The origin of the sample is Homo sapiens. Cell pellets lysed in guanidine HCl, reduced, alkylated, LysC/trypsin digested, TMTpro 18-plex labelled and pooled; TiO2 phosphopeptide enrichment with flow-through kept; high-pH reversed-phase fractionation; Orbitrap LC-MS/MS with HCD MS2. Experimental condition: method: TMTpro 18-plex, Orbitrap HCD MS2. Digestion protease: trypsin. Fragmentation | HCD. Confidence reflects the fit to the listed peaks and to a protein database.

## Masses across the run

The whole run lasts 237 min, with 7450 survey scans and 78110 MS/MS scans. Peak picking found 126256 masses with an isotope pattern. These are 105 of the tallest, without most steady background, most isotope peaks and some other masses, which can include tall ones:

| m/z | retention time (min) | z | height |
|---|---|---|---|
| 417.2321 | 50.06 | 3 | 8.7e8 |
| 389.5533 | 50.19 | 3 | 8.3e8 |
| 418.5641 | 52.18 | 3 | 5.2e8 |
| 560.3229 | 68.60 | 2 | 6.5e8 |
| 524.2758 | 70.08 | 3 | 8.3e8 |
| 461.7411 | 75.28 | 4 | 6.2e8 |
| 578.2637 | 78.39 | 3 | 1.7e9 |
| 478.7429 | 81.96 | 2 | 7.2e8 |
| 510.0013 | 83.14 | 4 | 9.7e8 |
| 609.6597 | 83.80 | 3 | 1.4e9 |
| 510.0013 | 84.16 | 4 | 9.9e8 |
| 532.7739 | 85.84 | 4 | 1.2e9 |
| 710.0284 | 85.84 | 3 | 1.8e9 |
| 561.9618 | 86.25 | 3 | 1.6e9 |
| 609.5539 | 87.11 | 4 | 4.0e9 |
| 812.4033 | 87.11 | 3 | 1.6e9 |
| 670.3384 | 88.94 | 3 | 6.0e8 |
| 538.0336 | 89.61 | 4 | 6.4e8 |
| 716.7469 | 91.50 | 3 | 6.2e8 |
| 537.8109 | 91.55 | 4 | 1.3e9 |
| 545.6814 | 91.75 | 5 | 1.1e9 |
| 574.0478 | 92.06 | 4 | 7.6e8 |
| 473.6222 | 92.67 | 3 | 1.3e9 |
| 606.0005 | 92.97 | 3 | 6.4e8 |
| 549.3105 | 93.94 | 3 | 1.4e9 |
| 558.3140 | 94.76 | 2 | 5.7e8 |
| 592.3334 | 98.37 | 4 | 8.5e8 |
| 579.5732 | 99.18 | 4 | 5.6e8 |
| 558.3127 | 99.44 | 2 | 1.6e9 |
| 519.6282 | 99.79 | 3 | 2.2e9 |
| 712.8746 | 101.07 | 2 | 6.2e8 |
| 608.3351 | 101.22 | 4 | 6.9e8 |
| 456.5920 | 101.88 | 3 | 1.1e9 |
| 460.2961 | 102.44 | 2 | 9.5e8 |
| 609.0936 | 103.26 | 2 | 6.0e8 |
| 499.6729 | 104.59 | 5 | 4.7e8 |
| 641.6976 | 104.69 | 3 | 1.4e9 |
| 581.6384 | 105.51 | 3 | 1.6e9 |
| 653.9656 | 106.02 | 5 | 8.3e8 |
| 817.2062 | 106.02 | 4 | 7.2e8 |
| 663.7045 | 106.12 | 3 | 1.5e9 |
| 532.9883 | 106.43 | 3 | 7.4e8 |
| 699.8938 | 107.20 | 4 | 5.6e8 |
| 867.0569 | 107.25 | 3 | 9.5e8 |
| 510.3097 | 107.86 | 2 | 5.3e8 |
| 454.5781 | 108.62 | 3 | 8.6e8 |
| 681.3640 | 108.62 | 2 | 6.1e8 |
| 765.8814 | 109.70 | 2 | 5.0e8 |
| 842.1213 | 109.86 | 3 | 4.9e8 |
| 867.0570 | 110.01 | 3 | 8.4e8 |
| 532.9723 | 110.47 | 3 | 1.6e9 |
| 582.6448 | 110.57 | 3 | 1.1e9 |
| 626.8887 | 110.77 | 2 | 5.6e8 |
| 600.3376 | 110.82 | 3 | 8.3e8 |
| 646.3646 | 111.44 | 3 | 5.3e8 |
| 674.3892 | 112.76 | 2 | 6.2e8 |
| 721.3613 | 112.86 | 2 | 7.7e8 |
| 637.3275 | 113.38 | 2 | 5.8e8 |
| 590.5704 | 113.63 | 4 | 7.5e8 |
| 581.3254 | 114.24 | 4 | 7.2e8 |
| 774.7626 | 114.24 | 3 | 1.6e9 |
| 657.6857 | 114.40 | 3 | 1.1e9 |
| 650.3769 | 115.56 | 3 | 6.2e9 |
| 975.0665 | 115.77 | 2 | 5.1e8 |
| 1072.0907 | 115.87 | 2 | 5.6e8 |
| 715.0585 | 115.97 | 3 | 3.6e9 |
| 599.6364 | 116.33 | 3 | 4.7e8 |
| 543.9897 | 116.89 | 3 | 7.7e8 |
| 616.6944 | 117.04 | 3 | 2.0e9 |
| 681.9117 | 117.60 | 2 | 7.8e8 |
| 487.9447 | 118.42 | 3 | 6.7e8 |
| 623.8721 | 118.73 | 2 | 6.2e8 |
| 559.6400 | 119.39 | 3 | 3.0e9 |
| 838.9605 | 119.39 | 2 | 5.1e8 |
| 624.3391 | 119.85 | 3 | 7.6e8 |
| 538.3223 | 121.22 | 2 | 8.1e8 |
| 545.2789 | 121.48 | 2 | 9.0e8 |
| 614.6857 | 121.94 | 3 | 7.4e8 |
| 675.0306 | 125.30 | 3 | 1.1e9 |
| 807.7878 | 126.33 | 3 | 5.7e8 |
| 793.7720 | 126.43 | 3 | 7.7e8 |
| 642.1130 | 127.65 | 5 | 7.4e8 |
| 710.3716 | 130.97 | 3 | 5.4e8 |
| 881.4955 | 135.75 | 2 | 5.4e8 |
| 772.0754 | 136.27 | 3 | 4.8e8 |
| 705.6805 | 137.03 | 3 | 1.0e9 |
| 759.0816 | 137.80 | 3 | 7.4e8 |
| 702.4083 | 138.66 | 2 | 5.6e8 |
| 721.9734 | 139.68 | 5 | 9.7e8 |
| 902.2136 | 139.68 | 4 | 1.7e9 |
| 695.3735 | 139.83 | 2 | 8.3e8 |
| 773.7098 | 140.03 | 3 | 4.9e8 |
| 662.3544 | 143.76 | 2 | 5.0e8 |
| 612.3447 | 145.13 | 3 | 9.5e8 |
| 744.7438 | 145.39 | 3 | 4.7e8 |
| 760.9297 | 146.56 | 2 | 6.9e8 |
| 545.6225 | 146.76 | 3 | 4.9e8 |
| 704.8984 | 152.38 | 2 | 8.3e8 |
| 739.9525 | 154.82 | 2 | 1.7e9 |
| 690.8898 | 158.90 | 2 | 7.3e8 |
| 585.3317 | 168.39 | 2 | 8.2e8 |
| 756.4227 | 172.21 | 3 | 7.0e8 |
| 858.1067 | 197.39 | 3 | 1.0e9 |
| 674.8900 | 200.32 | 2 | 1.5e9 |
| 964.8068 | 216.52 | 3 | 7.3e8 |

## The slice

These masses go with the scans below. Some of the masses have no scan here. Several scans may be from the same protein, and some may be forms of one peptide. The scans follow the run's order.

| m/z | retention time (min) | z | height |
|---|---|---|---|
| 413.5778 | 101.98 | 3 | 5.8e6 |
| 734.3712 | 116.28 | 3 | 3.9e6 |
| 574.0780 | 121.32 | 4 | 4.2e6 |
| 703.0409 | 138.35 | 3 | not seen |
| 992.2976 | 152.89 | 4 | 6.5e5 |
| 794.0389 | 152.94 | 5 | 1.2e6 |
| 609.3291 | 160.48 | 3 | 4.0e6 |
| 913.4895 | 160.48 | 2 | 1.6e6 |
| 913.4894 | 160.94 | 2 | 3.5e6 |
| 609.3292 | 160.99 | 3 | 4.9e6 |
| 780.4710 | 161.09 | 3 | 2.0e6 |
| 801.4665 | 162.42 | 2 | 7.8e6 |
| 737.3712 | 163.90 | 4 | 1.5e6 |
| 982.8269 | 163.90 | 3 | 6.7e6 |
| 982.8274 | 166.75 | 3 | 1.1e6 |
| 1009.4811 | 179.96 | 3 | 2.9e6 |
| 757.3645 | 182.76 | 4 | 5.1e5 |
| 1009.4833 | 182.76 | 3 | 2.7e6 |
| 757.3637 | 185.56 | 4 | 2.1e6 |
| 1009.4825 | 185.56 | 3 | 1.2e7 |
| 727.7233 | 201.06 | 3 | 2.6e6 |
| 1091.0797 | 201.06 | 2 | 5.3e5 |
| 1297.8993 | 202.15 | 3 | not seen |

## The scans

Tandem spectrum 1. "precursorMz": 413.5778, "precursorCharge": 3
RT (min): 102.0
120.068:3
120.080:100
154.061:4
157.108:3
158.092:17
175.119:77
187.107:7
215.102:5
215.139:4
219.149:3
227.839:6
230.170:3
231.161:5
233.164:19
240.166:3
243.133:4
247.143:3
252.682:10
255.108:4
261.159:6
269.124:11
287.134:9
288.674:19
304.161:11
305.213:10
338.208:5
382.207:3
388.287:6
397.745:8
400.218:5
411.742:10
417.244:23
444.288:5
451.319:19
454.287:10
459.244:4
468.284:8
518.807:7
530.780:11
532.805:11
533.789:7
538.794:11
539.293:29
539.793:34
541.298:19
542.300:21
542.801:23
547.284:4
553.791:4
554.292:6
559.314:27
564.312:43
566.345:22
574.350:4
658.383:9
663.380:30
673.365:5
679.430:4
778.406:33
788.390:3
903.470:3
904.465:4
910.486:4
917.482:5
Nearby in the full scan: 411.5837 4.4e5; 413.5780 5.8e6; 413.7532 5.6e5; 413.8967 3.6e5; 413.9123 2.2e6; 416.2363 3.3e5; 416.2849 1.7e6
Peptide: [TMTpro]-RDVFLER
Match confidence: 99%
Fragment assignments:
175.12  y1 +R
304.16  y2 +E
417.24  y3 +L
564.31  y4 +F
663.38  y5 +V
778.41  y6 +D
231.16  b1++ +[TMTpro]-R
288.67  b2++ +D
338.21  b3++ +V
411.74  b4++ +F
468.28  b5++ +L
532.81  b6++ +E
157.11  y1-H2O
158.09  y1-NH3
287.13  y2-NH3
400.22  y3-NH3
547.28  y4-NH3
559.31  b2-NH3
658.38  b3-NH3
187.11  int. DV-CO
215.10  int. DV
215.14  int. LE-CO
219.15  int. VF-CO
233.16  int. FL-CO
243.13  int. LE
247.14  int. VF
261.16  int. FL
120.08  F immonium
305.21  whole tag

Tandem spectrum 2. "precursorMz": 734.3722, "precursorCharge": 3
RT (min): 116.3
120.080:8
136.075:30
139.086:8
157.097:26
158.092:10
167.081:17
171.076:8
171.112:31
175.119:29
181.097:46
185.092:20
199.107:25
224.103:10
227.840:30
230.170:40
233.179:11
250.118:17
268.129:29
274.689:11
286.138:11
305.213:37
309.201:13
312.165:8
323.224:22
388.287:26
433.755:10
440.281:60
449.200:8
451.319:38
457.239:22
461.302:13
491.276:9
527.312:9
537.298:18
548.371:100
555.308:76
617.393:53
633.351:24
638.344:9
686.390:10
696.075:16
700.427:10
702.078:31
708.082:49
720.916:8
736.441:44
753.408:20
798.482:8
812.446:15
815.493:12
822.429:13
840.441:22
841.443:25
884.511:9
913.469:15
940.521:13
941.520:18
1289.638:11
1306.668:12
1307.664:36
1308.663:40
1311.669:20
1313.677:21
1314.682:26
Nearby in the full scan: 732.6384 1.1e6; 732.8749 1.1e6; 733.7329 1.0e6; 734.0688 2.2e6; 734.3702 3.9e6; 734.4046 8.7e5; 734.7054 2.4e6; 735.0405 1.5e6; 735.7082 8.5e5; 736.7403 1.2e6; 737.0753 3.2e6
Peptide: [TMTpro]-YSPTSPTYSPTS[Phospho]PK[TMTpro]
Match confidence: 99%
Fragment assignments:
451.32  y1 +K[TMTpro]
548.37  y2 +P
274.69  y2++
913.47  y5 +PTS[Phospho]
457.24  y5++
555.31  b2 +[TMTpro]-YS
753.41  b4 +PT
840.44  b5 +S
617.39  y3-H3PO4
309.20  y3-H3PO4++
815.49  y5-H3PO4
537.30  b2-H2O
822.43  b5-H2O
440.28  a1
527.31  a2
812.45  a5
268.13  int. SPT-H2O
286.14  int. SPT
449.20  int. SPTY
136.08  Y immonium
305.21  whole tag

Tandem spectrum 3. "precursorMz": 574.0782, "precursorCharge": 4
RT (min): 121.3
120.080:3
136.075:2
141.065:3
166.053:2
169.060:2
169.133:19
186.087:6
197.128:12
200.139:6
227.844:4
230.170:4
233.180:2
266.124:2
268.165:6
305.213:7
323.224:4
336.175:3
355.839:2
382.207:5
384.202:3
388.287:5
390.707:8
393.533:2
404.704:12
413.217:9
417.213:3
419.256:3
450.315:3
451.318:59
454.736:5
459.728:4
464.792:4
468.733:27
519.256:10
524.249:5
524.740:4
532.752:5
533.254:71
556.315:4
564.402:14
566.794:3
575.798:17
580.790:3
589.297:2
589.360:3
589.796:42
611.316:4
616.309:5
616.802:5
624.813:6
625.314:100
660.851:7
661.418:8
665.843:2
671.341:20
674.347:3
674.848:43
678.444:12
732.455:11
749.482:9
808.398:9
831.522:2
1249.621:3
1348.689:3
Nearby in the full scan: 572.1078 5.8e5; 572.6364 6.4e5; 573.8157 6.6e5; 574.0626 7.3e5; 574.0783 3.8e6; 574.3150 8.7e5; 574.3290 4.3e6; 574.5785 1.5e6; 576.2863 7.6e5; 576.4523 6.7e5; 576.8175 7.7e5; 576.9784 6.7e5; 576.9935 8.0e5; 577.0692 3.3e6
Peptide: [TMTpro]-NHDHQEIAVPVANLK[TMTpro]
Match confidence: 99%
Fragment assignments:
451.32  y1 +K[TMTpro]
564.40  y2 +L
678.44  y3 +N
749.48  y4 +A
419.26  b1 +[TMTpro]-N
556.32  b2 +H
671.34  b3 +D
336.18  b3++
808.40  b4 +H
404.70  b4++
468.73  b5++ +Q
533.25  b6++ +E
355.84  b6+++
589.80  b7++ +I
393.53  b7+++
1249.62  b8 +A
625.31  b8++
417.21  b8+++
1348.69  b9 +V
674.85  b9++
661.42  y3-NH3
732.46  y4-NH3
831.52  y5-NH3
464.79  y6-NH3++
459.73  b5-H2O++
524.25  b6-H2O++
524.74  b6-NH3++
580.79  b7-H2O++
616.31  b8-H2O++
616.80  b8-NH3++
665.84  b9-H2O++
169.13  int. VP-CO
186.09  int. AN
197.13  int. VP
266.12  int. HQ
268.17  int. AVP
382.21  int. PVAN
305.21  whole tag

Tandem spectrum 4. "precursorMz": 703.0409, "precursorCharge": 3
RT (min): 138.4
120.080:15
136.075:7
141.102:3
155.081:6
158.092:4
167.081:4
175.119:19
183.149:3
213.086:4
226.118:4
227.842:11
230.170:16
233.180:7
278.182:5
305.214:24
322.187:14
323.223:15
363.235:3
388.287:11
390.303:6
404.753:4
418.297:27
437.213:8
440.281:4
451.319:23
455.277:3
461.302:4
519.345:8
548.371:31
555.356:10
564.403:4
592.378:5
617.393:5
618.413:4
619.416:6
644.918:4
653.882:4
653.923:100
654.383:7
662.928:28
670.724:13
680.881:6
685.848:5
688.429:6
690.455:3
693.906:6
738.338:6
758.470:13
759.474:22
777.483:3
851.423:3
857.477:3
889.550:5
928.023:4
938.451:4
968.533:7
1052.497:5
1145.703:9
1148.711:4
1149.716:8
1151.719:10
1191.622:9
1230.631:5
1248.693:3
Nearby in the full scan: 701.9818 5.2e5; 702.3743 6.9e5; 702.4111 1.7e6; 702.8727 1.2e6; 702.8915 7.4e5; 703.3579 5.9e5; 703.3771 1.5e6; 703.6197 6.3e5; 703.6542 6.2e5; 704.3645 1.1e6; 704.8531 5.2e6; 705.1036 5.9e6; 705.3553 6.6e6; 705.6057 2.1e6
Peptide: [TMTpro]-LHLGTTQNSLTEADFR
Match confidence: 99%
Fragment assignments:
175.12  y1 +R
322.19  y2 +F
437.21  y3 +D
738.34  y6 +TEA
851.42  y7 +L
938.45  y8 +S
1052.50  y9 +N
418.30  b1 +[TMTpro]-L
555.36  b2 +H
278.18  b2++
363.24  b4++ +LG
158.09  y1-NH3
404.75  b5-H2O++
455.28  b6-H2O++
390.30  a1
120.08  F immonium
305.21  whole tag

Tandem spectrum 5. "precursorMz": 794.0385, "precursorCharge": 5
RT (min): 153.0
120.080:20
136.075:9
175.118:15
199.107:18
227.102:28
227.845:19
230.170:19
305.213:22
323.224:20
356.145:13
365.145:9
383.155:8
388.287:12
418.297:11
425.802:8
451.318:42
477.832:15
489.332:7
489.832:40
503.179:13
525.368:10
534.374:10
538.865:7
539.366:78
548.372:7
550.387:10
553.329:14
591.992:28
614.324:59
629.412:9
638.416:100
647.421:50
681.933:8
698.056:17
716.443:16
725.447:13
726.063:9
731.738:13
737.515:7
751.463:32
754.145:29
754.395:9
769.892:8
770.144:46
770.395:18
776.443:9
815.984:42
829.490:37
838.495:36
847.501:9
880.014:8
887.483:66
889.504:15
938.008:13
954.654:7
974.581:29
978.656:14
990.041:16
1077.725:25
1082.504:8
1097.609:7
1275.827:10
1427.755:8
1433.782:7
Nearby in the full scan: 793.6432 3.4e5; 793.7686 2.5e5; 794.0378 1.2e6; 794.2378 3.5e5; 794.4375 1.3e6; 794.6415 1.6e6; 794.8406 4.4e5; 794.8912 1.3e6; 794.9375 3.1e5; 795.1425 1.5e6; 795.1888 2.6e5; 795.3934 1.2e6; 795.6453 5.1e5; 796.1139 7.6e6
Peptide: [TMTpro]-K[TMTpro]LQVPTPEEM[Oxidation]SNLTPESS[Phospho]PELAK[TMTpro]K[TMTpro]
Match confidence: 95%
Fragment assignments:
451.32  y1 +K[TMTpro]
954.65  y3 +AK[TMTpro]
477.83  y3++
534.37  y4++ +L
647.42  y6++ +PE
887.48  y10++
591.99  y10+++
938.01  y11++ +T
737.52  b1 +[TMTpro]-K[TMTpro]
425.80  b2++ +L
978.66  b3 +Q
489.83  b3++
1077.73  b4 +V
539.37  b4++
1275.83  b6 +PT
638.42  b6++
751.46  b8++ +PE
815.98  b9++ +E
889.50  b10++ +M[Oxidation]
990.04  b12++ +SN
681.93  y7-H3PO4++
725.45  y8-H3PO4++
838.50  y10-H3PO4++
629.41  b6-H2O++
199.11  int. PT
227.10  int. PE
356.15  int. PEE
503.18  int. PEEM[Oxidation]
305.21  whole tag

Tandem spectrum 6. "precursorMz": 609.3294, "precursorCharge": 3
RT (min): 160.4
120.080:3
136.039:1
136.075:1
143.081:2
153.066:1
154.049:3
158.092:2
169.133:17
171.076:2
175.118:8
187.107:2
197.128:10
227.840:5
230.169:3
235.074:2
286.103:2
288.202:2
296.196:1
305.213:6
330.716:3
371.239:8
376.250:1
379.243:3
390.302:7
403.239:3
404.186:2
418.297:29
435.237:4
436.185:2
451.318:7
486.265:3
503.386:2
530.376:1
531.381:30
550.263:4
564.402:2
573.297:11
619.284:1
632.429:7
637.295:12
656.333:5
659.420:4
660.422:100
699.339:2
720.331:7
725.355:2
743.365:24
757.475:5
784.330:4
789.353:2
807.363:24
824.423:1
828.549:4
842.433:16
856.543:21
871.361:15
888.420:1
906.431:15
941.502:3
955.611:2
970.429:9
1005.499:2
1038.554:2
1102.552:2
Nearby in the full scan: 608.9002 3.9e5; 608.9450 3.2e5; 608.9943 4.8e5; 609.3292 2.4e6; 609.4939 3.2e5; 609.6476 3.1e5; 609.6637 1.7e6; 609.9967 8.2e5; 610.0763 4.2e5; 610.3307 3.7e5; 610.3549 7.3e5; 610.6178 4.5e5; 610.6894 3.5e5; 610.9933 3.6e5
Peptide: [TMTpro]-LLEPVVSM[Oxidation]SDM[Oxidation]LR
Match confidence: 99%
Fragment assignments:
175.12  y1 +R
288.20  y2 +L
435.24  y3 +M[Oxidation]
550.26  y4 +D
637.30  y5 +S
784.33  y6 +M[Oxidation]
871.36  y7 +S
436.19  y7++
970.43  y8 +V
418.30  b1 +[TMTpro]-L
531.38  b2 +L
660.42  b3 +E
757.48  b4 +P
856.54  b5 +V
955.61  b6 +V
158.09  y1-NH3
371.24  y3-CH4SO
486.27  y4-CH4SO
573.30  y5-CH4SO
619.28  y5-H2O
720.33  y6-CH4SO
807.36  y7-CH4SO
404.19  y7-CH4SO++
906.43  y8-CH4SO
1005.50  y9-CH4SO
1102.55  y10-CH4SO
390.30  a1
503.39  a2
632.43  a3
828.55  a5
169.13  int. PV-CO
187.11  int. VS
197.13  int. PV
235.07  int. SM[Oxidation]
296.20  int. PVV
305.21  whole tag

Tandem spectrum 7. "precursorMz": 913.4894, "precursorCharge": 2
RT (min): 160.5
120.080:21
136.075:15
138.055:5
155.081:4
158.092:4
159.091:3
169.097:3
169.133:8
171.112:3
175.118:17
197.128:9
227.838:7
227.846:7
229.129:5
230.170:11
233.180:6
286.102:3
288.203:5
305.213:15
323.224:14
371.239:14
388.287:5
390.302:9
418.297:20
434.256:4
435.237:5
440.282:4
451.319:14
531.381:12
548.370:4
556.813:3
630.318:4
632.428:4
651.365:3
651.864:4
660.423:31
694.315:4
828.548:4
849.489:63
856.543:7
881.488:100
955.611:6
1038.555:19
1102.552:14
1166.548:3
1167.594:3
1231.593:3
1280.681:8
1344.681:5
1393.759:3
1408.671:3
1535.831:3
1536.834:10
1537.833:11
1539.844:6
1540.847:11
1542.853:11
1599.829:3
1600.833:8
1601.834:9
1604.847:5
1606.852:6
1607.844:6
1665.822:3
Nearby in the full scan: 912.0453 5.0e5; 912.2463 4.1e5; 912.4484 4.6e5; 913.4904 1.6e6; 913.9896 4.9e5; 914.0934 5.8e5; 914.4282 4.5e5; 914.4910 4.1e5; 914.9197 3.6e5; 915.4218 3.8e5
The same neutral mass as scan 6, in a different charge state and at about the same time. Shared peaks include that scan's b1, b2, b3, b5, b6, y1, y2 and y3.
Peptide: [TMTpro]-LLEPVVSM[Oxidation]SDM[Oxidation]LR
Match confidence: 99%
Fragment assignments:
175.12  y1 +R
288.20  y2 +L
435.24  y3 +M[Oxidation]
1166.55  y10
1408.67  y12 +LE
418.30  b1 +[TMTpro]-L
531.38  b2 +L
660.42  b3 +E
856.54  b5 +PV
955.61  b6 +V
158.09  y1-NH3
371.24  y3-CH4SO
1102.55  y10-CH4SO
1231.59  y11-CH4SO
1344.68  y12-CH4SO
390.30  a1
632.43  a3
828.55  a5
881.49  parent-CH4SO++
305.21  whole tag

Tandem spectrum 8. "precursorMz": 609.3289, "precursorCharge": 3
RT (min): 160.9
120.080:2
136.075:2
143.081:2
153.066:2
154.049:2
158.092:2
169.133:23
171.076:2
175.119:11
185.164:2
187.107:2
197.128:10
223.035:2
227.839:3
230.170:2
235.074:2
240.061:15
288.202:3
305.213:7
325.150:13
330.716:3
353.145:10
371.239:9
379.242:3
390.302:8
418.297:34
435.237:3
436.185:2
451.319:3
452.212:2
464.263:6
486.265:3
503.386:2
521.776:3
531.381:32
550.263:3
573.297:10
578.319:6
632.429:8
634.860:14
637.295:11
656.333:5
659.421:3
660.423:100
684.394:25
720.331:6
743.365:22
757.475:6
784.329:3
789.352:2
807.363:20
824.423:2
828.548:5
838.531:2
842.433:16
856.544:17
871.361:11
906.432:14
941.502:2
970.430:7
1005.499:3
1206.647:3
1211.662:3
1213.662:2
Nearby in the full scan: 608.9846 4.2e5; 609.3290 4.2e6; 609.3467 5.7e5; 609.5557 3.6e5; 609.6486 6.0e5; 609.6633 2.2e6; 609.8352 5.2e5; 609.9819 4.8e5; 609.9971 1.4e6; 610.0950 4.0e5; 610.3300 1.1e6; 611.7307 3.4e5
The same neutral mass as scan 7, at another charge and at about the same time. Shared peaks include scan 7's b1, b2, b3, b5, y1, y2 and y3.
Peptide: [TMTpro]-LLEPVVSM[Oxidation]SDM[Oxidation]LR
Match confidence: 99%
Fragment assignments:
175.12  y1 +R
288.20  y2 +L
435.24  y3 +M[Oxidation]
550.26  y4 +D
637.30  y5 +S
784.33  y6 +M[Oxidation]
871.36  y7 +S
436.19  y7++
970.43  y8 +V
418.30  b1 +[TMTpro]-L
531.38  b2 +L
660.42  b3 +E
757.48  b4 +P
856.54  b5 +V
158.09  y1-NH3
371.24  y3-CH4SO
486.27  y4-CH4SO
573.30  y5-CH4SO
720.33  y6-CH4SO
807.36  y7-CH4SO
906.43  y8-CH4SO
1005.50  y9-CH4SO
838.53  b5-H2O
390.30  a1
503.39  a2
632.43  a3
828.55  a5
169.13  int. PV-CO
187.11  int. VS
197.13  int. PV
235.07  int. SM[Oxidation]
305.21  whole tag

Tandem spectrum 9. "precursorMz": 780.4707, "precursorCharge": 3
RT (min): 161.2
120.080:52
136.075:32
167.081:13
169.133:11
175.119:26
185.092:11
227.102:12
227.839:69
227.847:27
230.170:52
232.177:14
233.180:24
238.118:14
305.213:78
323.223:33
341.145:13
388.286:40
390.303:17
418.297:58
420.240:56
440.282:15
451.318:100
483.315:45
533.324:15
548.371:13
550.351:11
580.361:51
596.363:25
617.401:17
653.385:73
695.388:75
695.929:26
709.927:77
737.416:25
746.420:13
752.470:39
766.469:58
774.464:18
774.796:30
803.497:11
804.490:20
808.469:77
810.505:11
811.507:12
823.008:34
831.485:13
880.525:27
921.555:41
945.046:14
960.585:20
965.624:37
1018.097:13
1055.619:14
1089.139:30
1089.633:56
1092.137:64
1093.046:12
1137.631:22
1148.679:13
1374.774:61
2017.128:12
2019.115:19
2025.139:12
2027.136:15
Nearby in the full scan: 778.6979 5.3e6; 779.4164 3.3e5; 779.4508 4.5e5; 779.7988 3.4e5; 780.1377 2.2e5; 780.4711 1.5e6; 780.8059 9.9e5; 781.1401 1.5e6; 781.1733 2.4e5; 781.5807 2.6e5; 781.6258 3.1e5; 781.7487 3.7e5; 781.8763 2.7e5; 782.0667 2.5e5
Peptide: [TMTpro]-DLK[TMTpro]PENLLLDEK[TMTpro]
Match confidence: 99%
Fragment assignments:
451.32  y1 +K[TMTpro]
580.36  y2 +E
695.39  y3 +D
808.47  y4 +L
921.56  y5 +L
1148.68  y7 +NL
1374.77  y9 +PE
960.59  y11++ +LK[TMTpro]
420.24  b1 +[TMTpro]-D
533.32  b2 +L
965.62  b3 +K[TMTpro]
483.32  b3++
596.36  b5++ +PE
653.39  b6++ +N
709.93  b7++ +L
766.47  b8++ +L
823.01  b9++ +L
880.53  b10++ +D
945.05  b11++ +E
774.46  parent-H2O+++
774.80  parent-NH3+++
227.10  int. PE
341.15  int. PEN
305.21  whole tag

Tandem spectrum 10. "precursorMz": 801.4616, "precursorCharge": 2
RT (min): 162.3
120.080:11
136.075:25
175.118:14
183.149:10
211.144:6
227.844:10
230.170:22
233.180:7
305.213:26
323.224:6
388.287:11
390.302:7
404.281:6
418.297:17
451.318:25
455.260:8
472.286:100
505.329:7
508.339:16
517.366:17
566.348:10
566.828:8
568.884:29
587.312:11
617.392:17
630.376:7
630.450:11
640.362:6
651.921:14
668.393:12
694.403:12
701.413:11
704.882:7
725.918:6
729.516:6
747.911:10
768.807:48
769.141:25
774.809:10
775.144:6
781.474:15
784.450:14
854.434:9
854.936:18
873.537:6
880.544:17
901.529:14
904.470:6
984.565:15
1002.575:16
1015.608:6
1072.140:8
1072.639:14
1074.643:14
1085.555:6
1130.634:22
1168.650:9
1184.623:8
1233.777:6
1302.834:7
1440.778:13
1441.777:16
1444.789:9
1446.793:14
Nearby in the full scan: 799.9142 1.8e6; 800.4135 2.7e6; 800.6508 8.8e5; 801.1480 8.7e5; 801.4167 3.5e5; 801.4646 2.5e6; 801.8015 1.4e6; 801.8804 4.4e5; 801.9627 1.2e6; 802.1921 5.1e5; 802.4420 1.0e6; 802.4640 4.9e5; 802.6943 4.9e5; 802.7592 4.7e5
Peptide: [TMTpro]-LVIVNGDDPLSR
Match confidence: 99%
Fragment assignments:
175.12  y1 +R
472.29  y4 +PLS
587.31  y5 +D
1085.56  y10
1184.62  y11 +V
418.30  b1 +[TMTpro]-L
517.37  b2 +V
630.45  b3 +I
729.52  b4 +V
1015.61  b7 +NGD
1130.63  b8 +D
455.26  y4-NH3
390.30  a1
305.21  whole tag
Looks chimeric with: [TMTpro]-VTYLVHNFEEGGGVAM[Oxidation]GM[Oxidation]YNQDK[TMTpro], charge 4, m/z 800.65; its peaks: y1 451.32, b2 505.33, y2 566.35, b3 668.39, y3 694.40, b4 781.47, b5 880.54

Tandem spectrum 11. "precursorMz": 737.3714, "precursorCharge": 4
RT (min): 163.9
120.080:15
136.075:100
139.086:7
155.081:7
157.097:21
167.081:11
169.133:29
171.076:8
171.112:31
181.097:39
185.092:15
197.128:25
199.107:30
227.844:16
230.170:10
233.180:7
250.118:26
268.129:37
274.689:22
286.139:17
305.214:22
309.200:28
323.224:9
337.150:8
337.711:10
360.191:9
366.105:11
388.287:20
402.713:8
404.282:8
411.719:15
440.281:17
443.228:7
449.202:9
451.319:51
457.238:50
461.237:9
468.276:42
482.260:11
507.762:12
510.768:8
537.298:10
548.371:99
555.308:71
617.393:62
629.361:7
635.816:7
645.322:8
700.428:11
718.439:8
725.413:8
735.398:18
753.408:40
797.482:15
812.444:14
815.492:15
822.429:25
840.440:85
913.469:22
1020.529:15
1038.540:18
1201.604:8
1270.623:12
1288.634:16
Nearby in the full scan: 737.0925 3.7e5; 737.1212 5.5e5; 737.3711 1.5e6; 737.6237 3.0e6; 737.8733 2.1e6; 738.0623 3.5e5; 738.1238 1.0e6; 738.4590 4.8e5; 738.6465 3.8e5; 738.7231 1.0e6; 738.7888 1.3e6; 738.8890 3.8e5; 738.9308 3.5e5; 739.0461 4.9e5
Peptide: [TMTpro]-YSPTSPTYSPTSPVYTPTS[Phospho]PK[TMTpro]
Match confidence: 99%
Fragment assignments:
451.32  y1 +K[TMTpro]
548.37  y2 +P
274.69  y2++
913.47  y5 +PTS[Phospho]
457.24  y5++
507.76  y6++ +T
468.28  b1 +[TMTpro]-Y
555.31  b2 +S
753.41  b4 +PT
840.44  b5 +S
1038.54  b7 +PT
1201.60  b8 +Y
1288.63  b9 +S
617.39  y3-H3PO4
309.20  y3-H3PO4++
718.44  y4-H3PO4
815.49  y5-H3PO4
537.30  b2-H2O
735.40  b4-H2O
822.43  b5-H2O
1020.53  b7-H2O
1270.62  b9-H2O
440.28  a1
725.41  a4
812.44  a5
157.10  int. SP-CO
167.08  int. SP-H2O
169.13  int. PV-CO
171.11  int. PT-CO
181.10  int. PT-H2O
185.09  int. SP
197.13  int. PV
199.11  int. PT
268.13  int. SPT-H2O
286.14  int. SPT
360.19  int. PVY
366.11  int. PTS[Phospho]
449.20  int. SPTY
461.24  int. PVYT
482.26  int. PTSPV
645.32  int. PTSPVY
136.08  Y immonium
305.21  whole tag

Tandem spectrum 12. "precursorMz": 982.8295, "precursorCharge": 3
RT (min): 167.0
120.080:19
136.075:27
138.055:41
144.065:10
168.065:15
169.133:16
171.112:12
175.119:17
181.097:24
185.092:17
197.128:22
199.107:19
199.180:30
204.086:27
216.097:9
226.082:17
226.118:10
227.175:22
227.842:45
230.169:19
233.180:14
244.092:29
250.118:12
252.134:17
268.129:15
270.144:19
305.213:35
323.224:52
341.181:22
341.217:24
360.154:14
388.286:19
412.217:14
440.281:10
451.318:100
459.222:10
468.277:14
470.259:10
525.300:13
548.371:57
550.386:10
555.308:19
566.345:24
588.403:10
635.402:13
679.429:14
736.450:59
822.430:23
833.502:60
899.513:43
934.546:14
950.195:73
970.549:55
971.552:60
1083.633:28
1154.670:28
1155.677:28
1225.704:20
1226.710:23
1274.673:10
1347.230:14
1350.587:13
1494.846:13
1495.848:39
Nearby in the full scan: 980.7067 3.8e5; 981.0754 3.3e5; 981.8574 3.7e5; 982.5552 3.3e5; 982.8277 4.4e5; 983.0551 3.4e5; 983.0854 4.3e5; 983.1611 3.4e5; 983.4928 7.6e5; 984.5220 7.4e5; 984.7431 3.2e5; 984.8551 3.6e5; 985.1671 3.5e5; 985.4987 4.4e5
Same neutral mass as scan 11, in a different charge state, but 3 min later. A modification may sit on another residue here, which would move the fragments between the two sites. Shared peaks include that scan's b1, b2, y1 and y2.
Peptide: [TMTpro]-YSPTS[Phospho]PTYSPTSPVYTPTSPK[TMTpro]
Match confidence: 70%
Not ruled out: [TMTpro]-YSPT[Phospho]SPTYSPTSPVYTPTSPK[TMTpro] [10%]; anything else [20%]
The site of the modification is ambiguous.
Fragment assignments, taking the likeliest candidate:
451.32  y1 +K[TMTpro]
548.37  y2 +P
635.40  y3 +S
736.45  y4 +T
833.50  y5 +P
934.55  y6 +T
468.28  b1 +[TMTpro]-Y
555.31  b2 +S
822.43  b5-H3PO4
1350.59  b9-H2O
440.28  a1
136.08  Y immonium
305.21  whole tag

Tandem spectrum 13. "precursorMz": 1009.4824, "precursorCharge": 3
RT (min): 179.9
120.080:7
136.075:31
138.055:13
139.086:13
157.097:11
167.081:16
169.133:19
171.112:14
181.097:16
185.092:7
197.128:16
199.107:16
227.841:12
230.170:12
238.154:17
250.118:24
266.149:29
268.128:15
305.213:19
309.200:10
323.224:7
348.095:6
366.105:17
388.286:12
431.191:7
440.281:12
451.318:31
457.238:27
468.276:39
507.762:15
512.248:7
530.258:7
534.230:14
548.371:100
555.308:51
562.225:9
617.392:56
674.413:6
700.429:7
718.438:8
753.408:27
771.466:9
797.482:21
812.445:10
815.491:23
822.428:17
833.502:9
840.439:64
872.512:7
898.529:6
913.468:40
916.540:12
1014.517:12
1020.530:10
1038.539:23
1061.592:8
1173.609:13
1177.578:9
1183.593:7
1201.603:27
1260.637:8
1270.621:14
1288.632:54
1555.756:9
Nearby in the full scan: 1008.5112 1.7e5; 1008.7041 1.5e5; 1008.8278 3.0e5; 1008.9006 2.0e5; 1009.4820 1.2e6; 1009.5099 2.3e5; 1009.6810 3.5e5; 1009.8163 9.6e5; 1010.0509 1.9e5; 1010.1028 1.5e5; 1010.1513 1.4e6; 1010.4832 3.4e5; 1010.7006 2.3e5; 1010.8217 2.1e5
Compared with scan 11, this peptide measures about 79.97 Da heavier. Recurring here: scan 11's b7, b8, b9, y1, y2, y5, y5++ and y6++.
Peptide: [TMTpro]-YSPTSPTYSPTS[Phospho]PVYTPTS[Phospho]PK[TMTpro]
Match confidence: 85%
Not ruled out: [TMTpro]-YSPTSPTYSPT[Phospho]SPVYTPTS[Phospho]PK[TMTpro] [10%]
The site of the modification is ambiguous.
Fragment assignments, taking the likeliest candidate:
451.32  y1 +K[TMTpro]
548.37  y2 +P
913.47  y5 +PTS[Phospho]
457.24  y5++
1014.52  y6 +T
507.76  y6++
1177.58  y7 +Y
468.28  b1 +[TMTpro]-Y
555.31  b2 +S
753.41  b4 +PT
840.44  b5 +S
1038.54  b7 +PT
1201.60  b8 +Y
1288.63  b9 +S
617.39  y3-H3PO4
309.20  y3-H3PO4++
718.44  y4-H3PO4
815.49  y5-H3PO4
916.54  y6-H3PO4
822.43  b5-H2O
1020.53  b7-H2O
1183.59  b8-H2O
1270.62  b9-H2O
1555.76  b12-H3PO4
440.28  a1
812.45  a5
1173.61  a8
1260.64  a9
157.10  int. SP-CO
167.08  int. SP-H2O
169.13  int. PV-CO
171.11  int. PT-CO
181.10  int. PT-H2O
185.09  int. SP
197.13  int. PV
199.11  int. PT
348.10  int. PTS[Phospho]-H2O
366.11  int. PTS[Phospho]
562.23  int. PTS[Phospho]PV
136.08  Y immonium
305.21  whole tag

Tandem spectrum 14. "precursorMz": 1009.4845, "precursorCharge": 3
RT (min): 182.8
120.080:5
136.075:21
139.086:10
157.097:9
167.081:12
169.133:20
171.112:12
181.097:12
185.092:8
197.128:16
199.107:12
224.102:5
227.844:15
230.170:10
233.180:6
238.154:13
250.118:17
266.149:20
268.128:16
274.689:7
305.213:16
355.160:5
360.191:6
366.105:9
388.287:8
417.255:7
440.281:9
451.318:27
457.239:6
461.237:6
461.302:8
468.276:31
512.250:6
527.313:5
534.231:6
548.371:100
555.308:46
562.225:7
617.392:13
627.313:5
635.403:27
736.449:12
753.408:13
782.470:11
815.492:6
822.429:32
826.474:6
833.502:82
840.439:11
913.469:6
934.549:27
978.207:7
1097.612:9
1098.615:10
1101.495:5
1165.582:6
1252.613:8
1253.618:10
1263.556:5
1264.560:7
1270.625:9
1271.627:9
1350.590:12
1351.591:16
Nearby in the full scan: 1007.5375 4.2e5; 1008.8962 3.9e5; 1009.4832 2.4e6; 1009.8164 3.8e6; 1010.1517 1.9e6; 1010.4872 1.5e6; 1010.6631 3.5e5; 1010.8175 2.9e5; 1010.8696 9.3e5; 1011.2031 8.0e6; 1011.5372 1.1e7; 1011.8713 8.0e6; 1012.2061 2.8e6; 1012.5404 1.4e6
Peptide: [TMTpro]-YSPTS[Phospho]PTYSPTS[Phospho]PVYTPTSPK[TMTpro]
Match confidence: 25%
Not ruled out: [TMTpro]-YSPTSPT[Phospho]YSPTS[Phospho]PVYTPTSPK[TMTpro] [15%]; [TMTpro]-YSPTS[Phospho]PTYS[Phospho]PTSPVYTPTSPK[TMTpro] [10%]; [TMTpro]-YSPTSPTYS[Phospho]PTS[Phospho]PVYTPTSPK[TMTpro] [10%]; anything else [40%]
The site of the modification is ambiguous.
Fragment assignments, taking the likeliest candidate:
451.32  y1 +K[TMTpro]
548.37  y2 +P
274.69  y2++
635.40  y3 +S
736.45  y4 +T
833.50  y5 +P
417.26  y5++
934.55  y6 +T
1097.61  y7 +Y
468.28  b1 +[TMTpro]-Y
555.31  b2 +S
753.41  b4 +PT
617.39  y3-H2O
815.49  y5-H2O
822.43  b5-H3PO4
1263.56  b8-H2O
1270.63  b9-H3PO4
1350.59  b9-H2O
440.28  a1
527.31  a2
157.10  int. SP-CO
167.08  int. SP-H2O
169.13  int. PV-CO
171.11  int. PT-CO
181.10  int. PT-H2O
185.09  int. SP
197.13  int. PV
199.11  int. PT
360.19  int. PVY
366.11  int. PTS[Phospho]
461.24  int. PVYT
562.23  int. PTS[Phospho]PV
136.08  Y immonium
305.21  whole tag
1098.62  y7 isotope
1264.56  b8-H2O isotope
1271.63  b9-H3PO4 isotope
1351.59  b9-H2O isotope

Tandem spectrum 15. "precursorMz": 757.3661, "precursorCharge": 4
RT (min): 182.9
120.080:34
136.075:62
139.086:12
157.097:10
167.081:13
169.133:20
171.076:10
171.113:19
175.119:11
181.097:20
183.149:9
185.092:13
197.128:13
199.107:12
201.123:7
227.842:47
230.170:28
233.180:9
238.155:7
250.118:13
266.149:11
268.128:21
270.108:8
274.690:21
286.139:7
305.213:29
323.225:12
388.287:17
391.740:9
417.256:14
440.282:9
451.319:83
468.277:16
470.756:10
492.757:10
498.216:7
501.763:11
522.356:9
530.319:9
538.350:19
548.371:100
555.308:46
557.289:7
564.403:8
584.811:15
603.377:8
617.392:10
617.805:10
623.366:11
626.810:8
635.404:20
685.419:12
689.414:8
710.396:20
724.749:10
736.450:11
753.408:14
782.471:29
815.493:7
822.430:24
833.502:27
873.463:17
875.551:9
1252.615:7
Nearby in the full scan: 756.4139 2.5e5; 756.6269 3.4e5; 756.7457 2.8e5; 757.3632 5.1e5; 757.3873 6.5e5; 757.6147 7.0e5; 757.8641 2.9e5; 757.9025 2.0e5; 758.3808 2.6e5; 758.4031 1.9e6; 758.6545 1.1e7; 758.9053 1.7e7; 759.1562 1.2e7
Peptide: [TMTpro]-YSPTS[Phospho]PTYS[Phospho]PTSPVYTPTSPK[TMTpro]
Match confidence: 35%
Not ruled out: [TMTpro]-YSPTS[Phospho]PTYSPTS[Phospho]PVYTPTSPK[TMTpro] [25%]; [TMTpro]-YSPTSPTYS[Phospho]PTS[Phospho]PVYTPTSPK[TMTpro] [5%]; anything else [35%]
The site of the modification is ambiguous.
Fragment assignments, taking the likeliest candidate:
451.32  y1 +K[TMTpro]
548.37  y2 +P
274.69  y2++
635.40  y3 +S
736.45  y4 +T
833.50  y5 +P
417.26  y5++
468.28  b1 +[TMTpro]-Y
555.31  b2 +S
753.41  b4 +PT
617.39  y3-H2O
815.49  y5-H2O
822.43  b5-H3PO4
440.28  a1
157.10  int. SP-CO
167.08  int. SP-H2O
169.13  int. PV-CO
171.11  int. PT-CO
181.10  int. PT-H2O
185.09  int. SP
197.13  int. PV
199.11  int. PT
268.13  int. SPT-H2O
286.14  int. SPT
136.08  Y immonium
305.21  whole tag

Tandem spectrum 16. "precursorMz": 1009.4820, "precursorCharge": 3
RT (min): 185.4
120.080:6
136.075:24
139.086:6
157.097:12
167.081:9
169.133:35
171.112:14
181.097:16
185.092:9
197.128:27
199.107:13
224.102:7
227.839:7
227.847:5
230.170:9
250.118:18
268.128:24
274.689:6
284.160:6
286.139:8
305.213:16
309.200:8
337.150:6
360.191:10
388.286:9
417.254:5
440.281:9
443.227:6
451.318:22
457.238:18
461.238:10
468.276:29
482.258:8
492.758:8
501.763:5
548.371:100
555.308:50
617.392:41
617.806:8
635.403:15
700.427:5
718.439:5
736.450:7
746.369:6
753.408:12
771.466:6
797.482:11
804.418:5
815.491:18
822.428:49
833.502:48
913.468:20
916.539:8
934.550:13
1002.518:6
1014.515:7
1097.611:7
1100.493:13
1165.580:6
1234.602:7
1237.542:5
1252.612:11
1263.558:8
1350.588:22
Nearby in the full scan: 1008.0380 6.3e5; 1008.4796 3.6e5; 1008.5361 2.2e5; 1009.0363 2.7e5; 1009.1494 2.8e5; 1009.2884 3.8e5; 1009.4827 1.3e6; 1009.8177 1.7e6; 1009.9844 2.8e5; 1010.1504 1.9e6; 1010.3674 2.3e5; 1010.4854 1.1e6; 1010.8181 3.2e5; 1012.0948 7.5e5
Peptide: [TMTpro]-YSPTS[Phospho]PTYS[Phospho]PTSPVYTPTSPK[TMTpro]
Match confidence: 40%
Not ruled out: [TMTpro]-YSPTS[Phospho]PT[Phospho]YSPTSPVYTPTSPK[TMTpro] [40%]; [TMTpro]-YSPTS[Phospho]PTYSPTS[Phospho]PVYTPTSPK[TMTpro] [10%]
The site of the modification is ambiguous.
Fragment assignments, taking the likeliest candidate:
451.32  y1 +K[TMTpro]
548.37  y2 +P
274.69  y2++
635.40  y3 +S
736.45  y4 +T
833.50  y5 +P
417.25  y5++
934.55  y6 +T
1097.61  y7 +Y
468.28  b1 +[TMTpro]-Y
555.31  b2 +S
753.41  b4 +PT
617.39  y3-H2O
309.20  y3-H2O++
718.44  y4-H2O
815.49  y5-H2O
916.54  y6-H2O
822.43  b5-H3PO4
1100.49  b7-H2O
1263.56  b8-H2O
1350.59  b9-H3PO4
440.28  a1
157.10  int. SP-CO
167.08  int. SP-H2O
169.13  int. PV-CO
171.11  int. PT-CO
181.10  int. PT-H2O
185.09  int. SP
197.13  int. PV
199.11  int. PT
268.13  int. SPT-H2O
284.16  int. SPV
286.14  int. SPT
360.19  int. PVY
461.24  int. PVYT
482.26  int. PTSPV
136.08  Y immonium
305.21  whole tag

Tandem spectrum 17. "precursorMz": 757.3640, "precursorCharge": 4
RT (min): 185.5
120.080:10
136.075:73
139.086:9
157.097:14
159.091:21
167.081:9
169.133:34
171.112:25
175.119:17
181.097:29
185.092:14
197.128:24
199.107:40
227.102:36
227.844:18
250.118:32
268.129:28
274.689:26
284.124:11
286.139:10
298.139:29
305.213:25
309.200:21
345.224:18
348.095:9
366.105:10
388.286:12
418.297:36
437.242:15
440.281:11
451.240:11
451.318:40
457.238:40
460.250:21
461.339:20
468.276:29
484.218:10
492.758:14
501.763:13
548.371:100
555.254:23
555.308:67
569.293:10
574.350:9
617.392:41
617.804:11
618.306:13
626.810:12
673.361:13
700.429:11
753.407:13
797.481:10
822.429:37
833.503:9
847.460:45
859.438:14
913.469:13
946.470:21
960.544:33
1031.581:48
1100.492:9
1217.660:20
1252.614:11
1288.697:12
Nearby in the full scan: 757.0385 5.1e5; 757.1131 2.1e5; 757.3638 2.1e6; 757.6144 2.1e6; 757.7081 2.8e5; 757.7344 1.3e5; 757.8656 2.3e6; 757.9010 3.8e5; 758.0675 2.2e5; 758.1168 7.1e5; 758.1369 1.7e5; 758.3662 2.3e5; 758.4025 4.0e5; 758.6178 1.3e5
Same neutral mass as scan 13, at another charge, but 6 min later. A modification may sit on another residue here, which would move the fragments between the two sites. The peaks in common include scan 13's b1, b2, b4, y1, y2, y5 and y5++.
Peptide: [TMTpro]-YSPTS[Phospho]PTYSPTSPVYTPTS[Phospho]PK[TMTpro]
Match confidence: 85%
Not ruled out: anything else [15%]
Fragment assignments:
451.32  y1 +K[TMTpro]
548.37  y2 +P
274.69  y2++
913.47  y5 +PTS[Phospho]
457.24  y5++
468.28  b1 +[TMTpro]-Y
555.31  b2 +S
753.41  b4 +PT
617.39  y3-H3PO4
309.20  y3-H3PO4++
822.43  b5-H3PO4
1100.49  b7-H2O
440.28  a1
268.13  int. SPT-H2O
286.14  int. SPT
348.10  int. PTS[Phospho]-H2O
366.11  int. PTS[Phospho]
136.08  Y immonium
305.21  whole tag

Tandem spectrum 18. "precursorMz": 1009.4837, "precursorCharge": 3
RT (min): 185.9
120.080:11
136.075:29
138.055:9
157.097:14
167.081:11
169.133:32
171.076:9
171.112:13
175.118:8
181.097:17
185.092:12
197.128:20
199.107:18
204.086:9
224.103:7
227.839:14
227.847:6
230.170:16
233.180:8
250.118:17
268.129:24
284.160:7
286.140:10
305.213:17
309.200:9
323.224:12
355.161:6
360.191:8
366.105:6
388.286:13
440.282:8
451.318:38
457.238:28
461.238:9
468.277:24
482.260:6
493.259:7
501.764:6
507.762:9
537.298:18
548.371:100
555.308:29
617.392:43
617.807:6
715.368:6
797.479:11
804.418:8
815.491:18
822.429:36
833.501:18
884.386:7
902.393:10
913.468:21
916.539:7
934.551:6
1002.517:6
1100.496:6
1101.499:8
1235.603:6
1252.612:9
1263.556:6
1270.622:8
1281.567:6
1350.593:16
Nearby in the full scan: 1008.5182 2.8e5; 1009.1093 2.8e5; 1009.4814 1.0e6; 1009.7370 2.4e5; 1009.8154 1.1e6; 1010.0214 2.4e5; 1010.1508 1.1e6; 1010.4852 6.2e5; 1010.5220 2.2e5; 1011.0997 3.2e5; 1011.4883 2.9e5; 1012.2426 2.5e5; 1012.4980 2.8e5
The same neutral mass as scan 17, at another charge and at about the same time. The peaks in common include that scan's b1, b2, y1, y2, y5 and y5++.
Peptide: [TMTpro]-YSPTS[Phospho]PTYSPTSPVYTPTS[Phospho]PK[TMTpro]
Match confidence: 80%
Not ruled out: [TMTpro]-YSPT[Phospho]SPTYSPTSPVYTPTS[Phospho]PK[TMTpro] [10%]
The site of the modification is ambiguous.
Fragment assignments, taking the likeliest candidate:
451.32  y1 +K[TMTpro]
548.37  y2 +P
715.37  y3 +S[Phospho]
913.47  y5 +PT
457.24  y5++
507.76  y6++ +T
468.28  b1 +[TMTpro]-Y
555.31  b2 +S
1281.57  b8
617.39  y3-H3PO4
309.20  y3-H3PO4++
815.49  y5-H3PO4
916.54  y6-H3PO4
537.30  b2-H2O
822.43  b5-H3PO4
902.39  b5-H2O
1100.50  b7-H2O
1263.56  b8-H2O
1270.62  b9-H3PO4
1350.59  b9-H2O
440.28  a1
157.10  int. SP-CO
167.08  int. SP-H2O
169.13  int. PV-CO
171.11  int. PT-CO
181.10  int. PT-H2O
185.09  int. SP
197.13  int. PV
199.11  int. PT
268.13  int. SPT-H2O
284.16  int. SPV
286.14  int. SPT
360.19  int. PVY
366.11  int. PTS[Phospho]
461.24  int. PVYT
482.26  int. PTSPV
136.08  Y immonium
305.21  whole tag
1101.50  b7-H2O isotope

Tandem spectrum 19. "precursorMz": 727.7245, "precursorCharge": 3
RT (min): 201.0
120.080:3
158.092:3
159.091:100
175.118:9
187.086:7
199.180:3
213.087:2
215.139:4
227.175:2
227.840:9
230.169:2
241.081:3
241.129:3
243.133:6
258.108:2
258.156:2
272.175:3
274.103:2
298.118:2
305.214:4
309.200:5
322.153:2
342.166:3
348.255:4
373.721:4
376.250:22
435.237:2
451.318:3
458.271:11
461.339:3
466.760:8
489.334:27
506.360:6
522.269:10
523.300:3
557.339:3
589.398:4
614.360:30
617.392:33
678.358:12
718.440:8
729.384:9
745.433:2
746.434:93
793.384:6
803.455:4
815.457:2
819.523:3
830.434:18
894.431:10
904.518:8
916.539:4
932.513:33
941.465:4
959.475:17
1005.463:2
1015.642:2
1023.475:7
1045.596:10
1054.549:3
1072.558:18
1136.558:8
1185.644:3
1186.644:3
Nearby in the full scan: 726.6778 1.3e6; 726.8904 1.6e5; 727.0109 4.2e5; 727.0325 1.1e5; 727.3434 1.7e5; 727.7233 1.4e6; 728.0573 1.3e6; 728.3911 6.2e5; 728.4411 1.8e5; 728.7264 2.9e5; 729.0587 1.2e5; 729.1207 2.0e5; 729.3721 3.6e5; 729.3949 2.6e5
Peptide: [TMTpro]-ALQEWILETDGVSLM[Oxidation]R
Match confidence: 99%
Fragment assignments:
175.12  y1 +R
322.15  y2 +M[Oxidation]
435.24  y3 +L
522.27  y4 +S
678.36  y6 +GV
793.38  y7 +D
894.43  y8 +T
1023.48  y9 +E
1136.56  y10 +L
376.25  b1 +[TMTpro]-A
489.33  b2 +L
617.39  b3 +Q
746.43  b4 +E
932.51  b5 +W
1045.60  b6 +I
158.09  y1-NH3
258.16  y2-CH4SO
458.27  y4-CH4SO
557.34  y5-CH4SO
614.36  y6-CH4SO
729.38  y7-CH4SO
830.43  y8-CH4SO
959.48  y9-CH4SO
1005.46  y9-H2O
1072.56  y10-CH4SO
1185.64  y11-CH4SO
348.26  a1
461.34  a2
589.40  a3
718.44  a4
904.52  a5
199.18  int. IL-CO
215.14  int. LE-CO
227.18  int. IL
243.13  int. LE
258.11  int. QE
274.10  int. TDG
159.09  W immonium
305.21  whole tag
1186.64  y11-CH4SO isotope

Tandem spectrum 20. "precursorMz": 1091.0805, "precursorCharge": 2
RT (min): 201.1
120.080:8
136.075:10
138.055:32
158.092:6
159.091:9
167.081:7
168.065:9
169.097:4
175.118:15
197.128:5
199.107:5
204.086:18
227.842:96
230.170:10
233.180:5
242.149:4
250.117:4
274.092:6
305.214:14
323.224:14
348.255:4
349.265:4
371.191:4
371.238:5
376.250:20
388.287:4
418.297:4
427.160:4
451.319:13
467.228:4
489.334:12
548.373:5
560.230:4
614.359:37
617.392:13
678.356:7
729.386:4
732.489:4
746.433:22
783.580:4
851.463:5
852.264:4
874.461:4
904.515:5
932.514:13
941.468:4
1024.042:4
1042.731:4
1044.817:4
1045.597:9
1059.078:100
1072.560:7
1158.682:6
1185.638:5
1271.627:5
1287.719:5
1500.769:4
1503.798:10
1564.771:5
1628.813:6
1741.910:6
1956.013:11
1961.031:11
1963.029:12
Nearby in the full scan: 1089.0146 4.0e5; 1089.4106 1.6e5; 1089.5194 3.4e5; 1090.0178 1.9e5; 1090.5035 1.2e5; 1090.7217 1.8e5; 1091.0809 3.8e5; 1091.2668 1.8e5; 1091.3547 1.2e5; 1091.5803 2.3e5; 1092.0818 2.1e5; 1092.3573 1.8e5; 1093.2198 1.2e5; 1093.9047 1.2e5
Same neutral mass as scan 19, at another charge and at about the same time. The peaks in common include scan 19's b1, b2, b3, b4, b5, b6, y1 and y6.
Peptide: [TMTpro]-ALQEWILETDGVSLM[Oxidation]R
Match confidence: 99%
Fragment assignments:
175.12  y1 +R
678.36  y6
1564.77  y13
376.25  b1 +[TMTpro]-A
489.33  b2 +L
617.39  b3 +Q
746.43  b4 +E
932.51  b5 +W
1045.60  b6 +I
1158.68  b7 +L
1287.72  b8 +E
1503.80  b10 +TD
158.09  y1-NH3
371.24  y3-CH4SO
614.36  y6-CH4SO
729.39  y7-CH4SO
1072.56  y10-CH4SO
1185.64  y11-CH4SO
1500.77  y13-CH4SO
1628.81  y14-CH4SO
1741.91  y15-CH4SO
348.26  a1
904.52  a5
1059.08  parent-CH4SO++
371.19  int. LQE
159.09  W immonium
305.21  whole tag

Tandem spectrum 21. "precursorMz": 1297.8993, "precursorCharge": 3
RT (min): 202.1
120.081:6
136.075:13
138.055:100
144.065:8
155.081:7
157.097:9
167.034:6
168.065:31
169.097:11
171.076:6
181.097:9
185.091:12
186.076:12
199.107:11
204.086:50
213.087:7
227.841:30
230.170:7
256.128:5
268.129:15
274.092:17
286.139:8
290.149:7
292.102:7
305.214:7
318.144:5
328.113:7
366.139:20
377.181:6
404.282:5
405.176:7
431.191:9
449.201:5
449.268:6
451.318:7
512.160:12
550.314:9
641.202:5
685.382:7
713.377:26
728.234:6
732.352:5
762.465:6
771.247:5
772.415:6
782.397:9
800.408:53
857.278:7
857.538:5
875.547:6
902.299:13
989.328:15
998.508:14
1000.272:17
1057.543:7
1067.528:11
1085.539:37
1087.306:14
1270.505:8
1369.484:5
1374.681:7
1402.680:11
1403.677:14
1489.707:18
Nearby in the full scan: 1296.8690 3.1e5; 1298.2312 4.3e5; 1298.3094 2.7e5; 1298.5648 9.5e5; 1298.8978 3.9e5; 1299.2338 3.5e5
Peptide: [TMTpro]-GSTYSPTSPGYSPTSPTYSLTSPAISPDDS[Phospho]DEEN
Match confidence: 85%
Not ruled out: anything else [15%]
Fragment assignments:
1000.27  y8
1087.31  y9 +S
449.27  b2 +[TMTpro]-GS
550.31  b3 +T
713.38  b4 +Y
800.41  b5 +S
998.51  b7 +PT
1085.54  b8 +S
1402.68  b11 +PGY
1489.71  b12 +S
902.30  y8-H3PO4
989.33  y9-H3PO4
1270.51  y12-H3PO4
782.40  b5-H2O
1067.53  b8-H2O
685.38  a4
772.42  a5
1057.54  a8
1374.68  a11
256.13  int. SPA
268.13  int. SPT-H2O
286.14  int. SPT
318.14  int. PGY
328.11  int. PDD
405.18  int. SPGY
449.20  int. TYSP
136.08  Y immonium
305.21  whole tag
1403.68  b11 isotope

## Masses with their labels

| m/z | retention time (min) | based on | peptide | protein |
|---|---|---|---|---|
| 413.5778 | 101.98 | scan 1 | [TMTpro]-RDVFLER | POLR2A |
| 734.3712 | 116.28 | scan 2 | [TMTpro]-YSPTSPTYSPTS[Phospho]PK[TMTpro] | POLR2A |
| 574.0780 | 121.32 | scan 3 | [TMTpro]-NHDHQEIAVPVANLK[TMTpro] | NPM3 |
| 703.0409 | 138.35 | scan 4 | [TMTpro]-LHLGTTQNSLTEADFR | VPS4B |
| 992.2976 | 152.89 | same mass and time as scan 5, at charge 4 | [TMTpro]-K[TMTpro]LQVPTPEEM[Oxidation]SNLTPESS[Phospho]PELAK[TMTpro]K[TMTpro] | BRSK2 |
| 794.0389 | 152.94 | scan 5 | [TMTpro]-K[TMTpro]LQVPTPEEM[Oxidation]SNLTPESS[Phospho]PELAK[TMTpro]K[TMTpro] | BRSK2 |
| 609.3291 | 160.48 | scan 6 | [TMTpro]-LLEPVVSM[Oxidation]SDM[Oxidation]LR | VPS4B |
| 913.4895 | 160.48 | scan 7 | [TMTpro]-LLEPVVSM[Oxidation]SDM[Oxidation]LR | VPS4B |
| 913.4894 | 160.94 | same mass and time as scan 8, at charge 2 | [TMTpro]-LLEPVVSM[Oxidation]SDM[Oxidation]LR | VPS4B |
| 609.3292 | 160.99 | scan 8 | [TMTpro]-LLEPVVSM[Oxidation]SDM[Oxidation]LR | VPS4B |
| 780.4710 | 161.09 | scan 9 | [TMTpro]-DLK[TMTpro]PENLLLDEK[TMTpro] | BRSK2 (or a close relative) |
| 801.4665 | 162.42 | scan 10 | [TMTpro]-LVIVNGDDPLSR | POLR2A |
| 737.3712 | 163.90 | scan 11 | [TMTpro]-YSPTSPTYSPTSPVYTPTS[Phospho]PK[TMTpro] | POLR2A |
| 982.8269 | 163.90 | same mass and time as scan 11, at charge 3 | [TMTpro]-YSPTSPTYSPTSPVYTPTS[Phospho]PK[TMTpro] | POLR2A |
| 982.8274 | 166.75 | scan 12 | [TMTpro]-YSPTS[Phospho]PTYSPTSPVYTPTSPK[TMTpro] (uncertain) | POLR2A, if the peptide is right |
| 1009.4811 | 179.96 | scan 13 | [TMTpro]-YSPTSPTYSPTS[Phospho]PVYTPTS[Phospho]PK[TMTpro] (site uncertain) | POLR2A |
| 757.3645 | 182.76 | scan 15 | [TMTpro]-YSPTS[Phospho]PTYS[Phospho]PTSPVYTPTSPK[TMTpro] (only a guess) | POLR2A, if the peptide is right |
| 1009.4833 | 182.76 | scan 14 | [TMTpro]-YSPTS[Phospho]PTYSPTS[Phospho]PVYTPTSPK[TMTpro] (only a guess) | POLR2A, if the peptide is right |
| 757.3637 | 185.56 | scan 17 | [TMTpro]-YSPTS[Phospho]PTYSPTSPVYTPTS[Phospho]PK[TMTpro] | POLR2A |
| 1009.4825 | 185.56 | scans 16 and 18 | [TMTpro]-YSPTS[Phospho]PTYSPTSPVYTPTS[Phospho]PK[TMTpro] (site uncertain) | POLR2A |
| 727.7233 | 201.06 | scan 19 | [TMTpro]-ALQEWILETDGVSLM[Oxidation]R | POLR2A |
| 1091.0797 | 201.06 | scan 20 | [TMTpro]-ALQEWILETDGVSLM[Oxidation]R | POLR2A |
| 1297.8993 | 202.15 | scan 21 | [TMTpro]-GSTYSPTSPGYSPTSPTYSLTSPAISPDDS[Phospho]DEEN | POLR2A |

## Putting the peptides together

- Scans 1, 2, 10, 11, 13, 16, 17, 18, 19, 20 and 21: 6 peptides of DNA-directed RNA polymerase II subunit RPB1 (POLR2A, P24928). These scans cover residues 551-557, 1020-1031, 1330-1345, 1888-1922 and 1937-1970 of its 1970 residues. Scans 12, 14 and 15 may belong here too.
- Scans 4, 6, 7 and 8: 2 peptides of Vacuolar protein sorting-associated protein 4B (VPS4B, O75351). These scans cover residues 312-327 and 404-416 of its 444 residues.
- Scans 5 and 9: 2 peptides of Serine/threonine-protein kinase BRSK2 (BRSK2, Q8IWQ3). These scans cover residues 141-152 and 496-519 of its 736 residues. 1 of the peptides could also come from a close relative.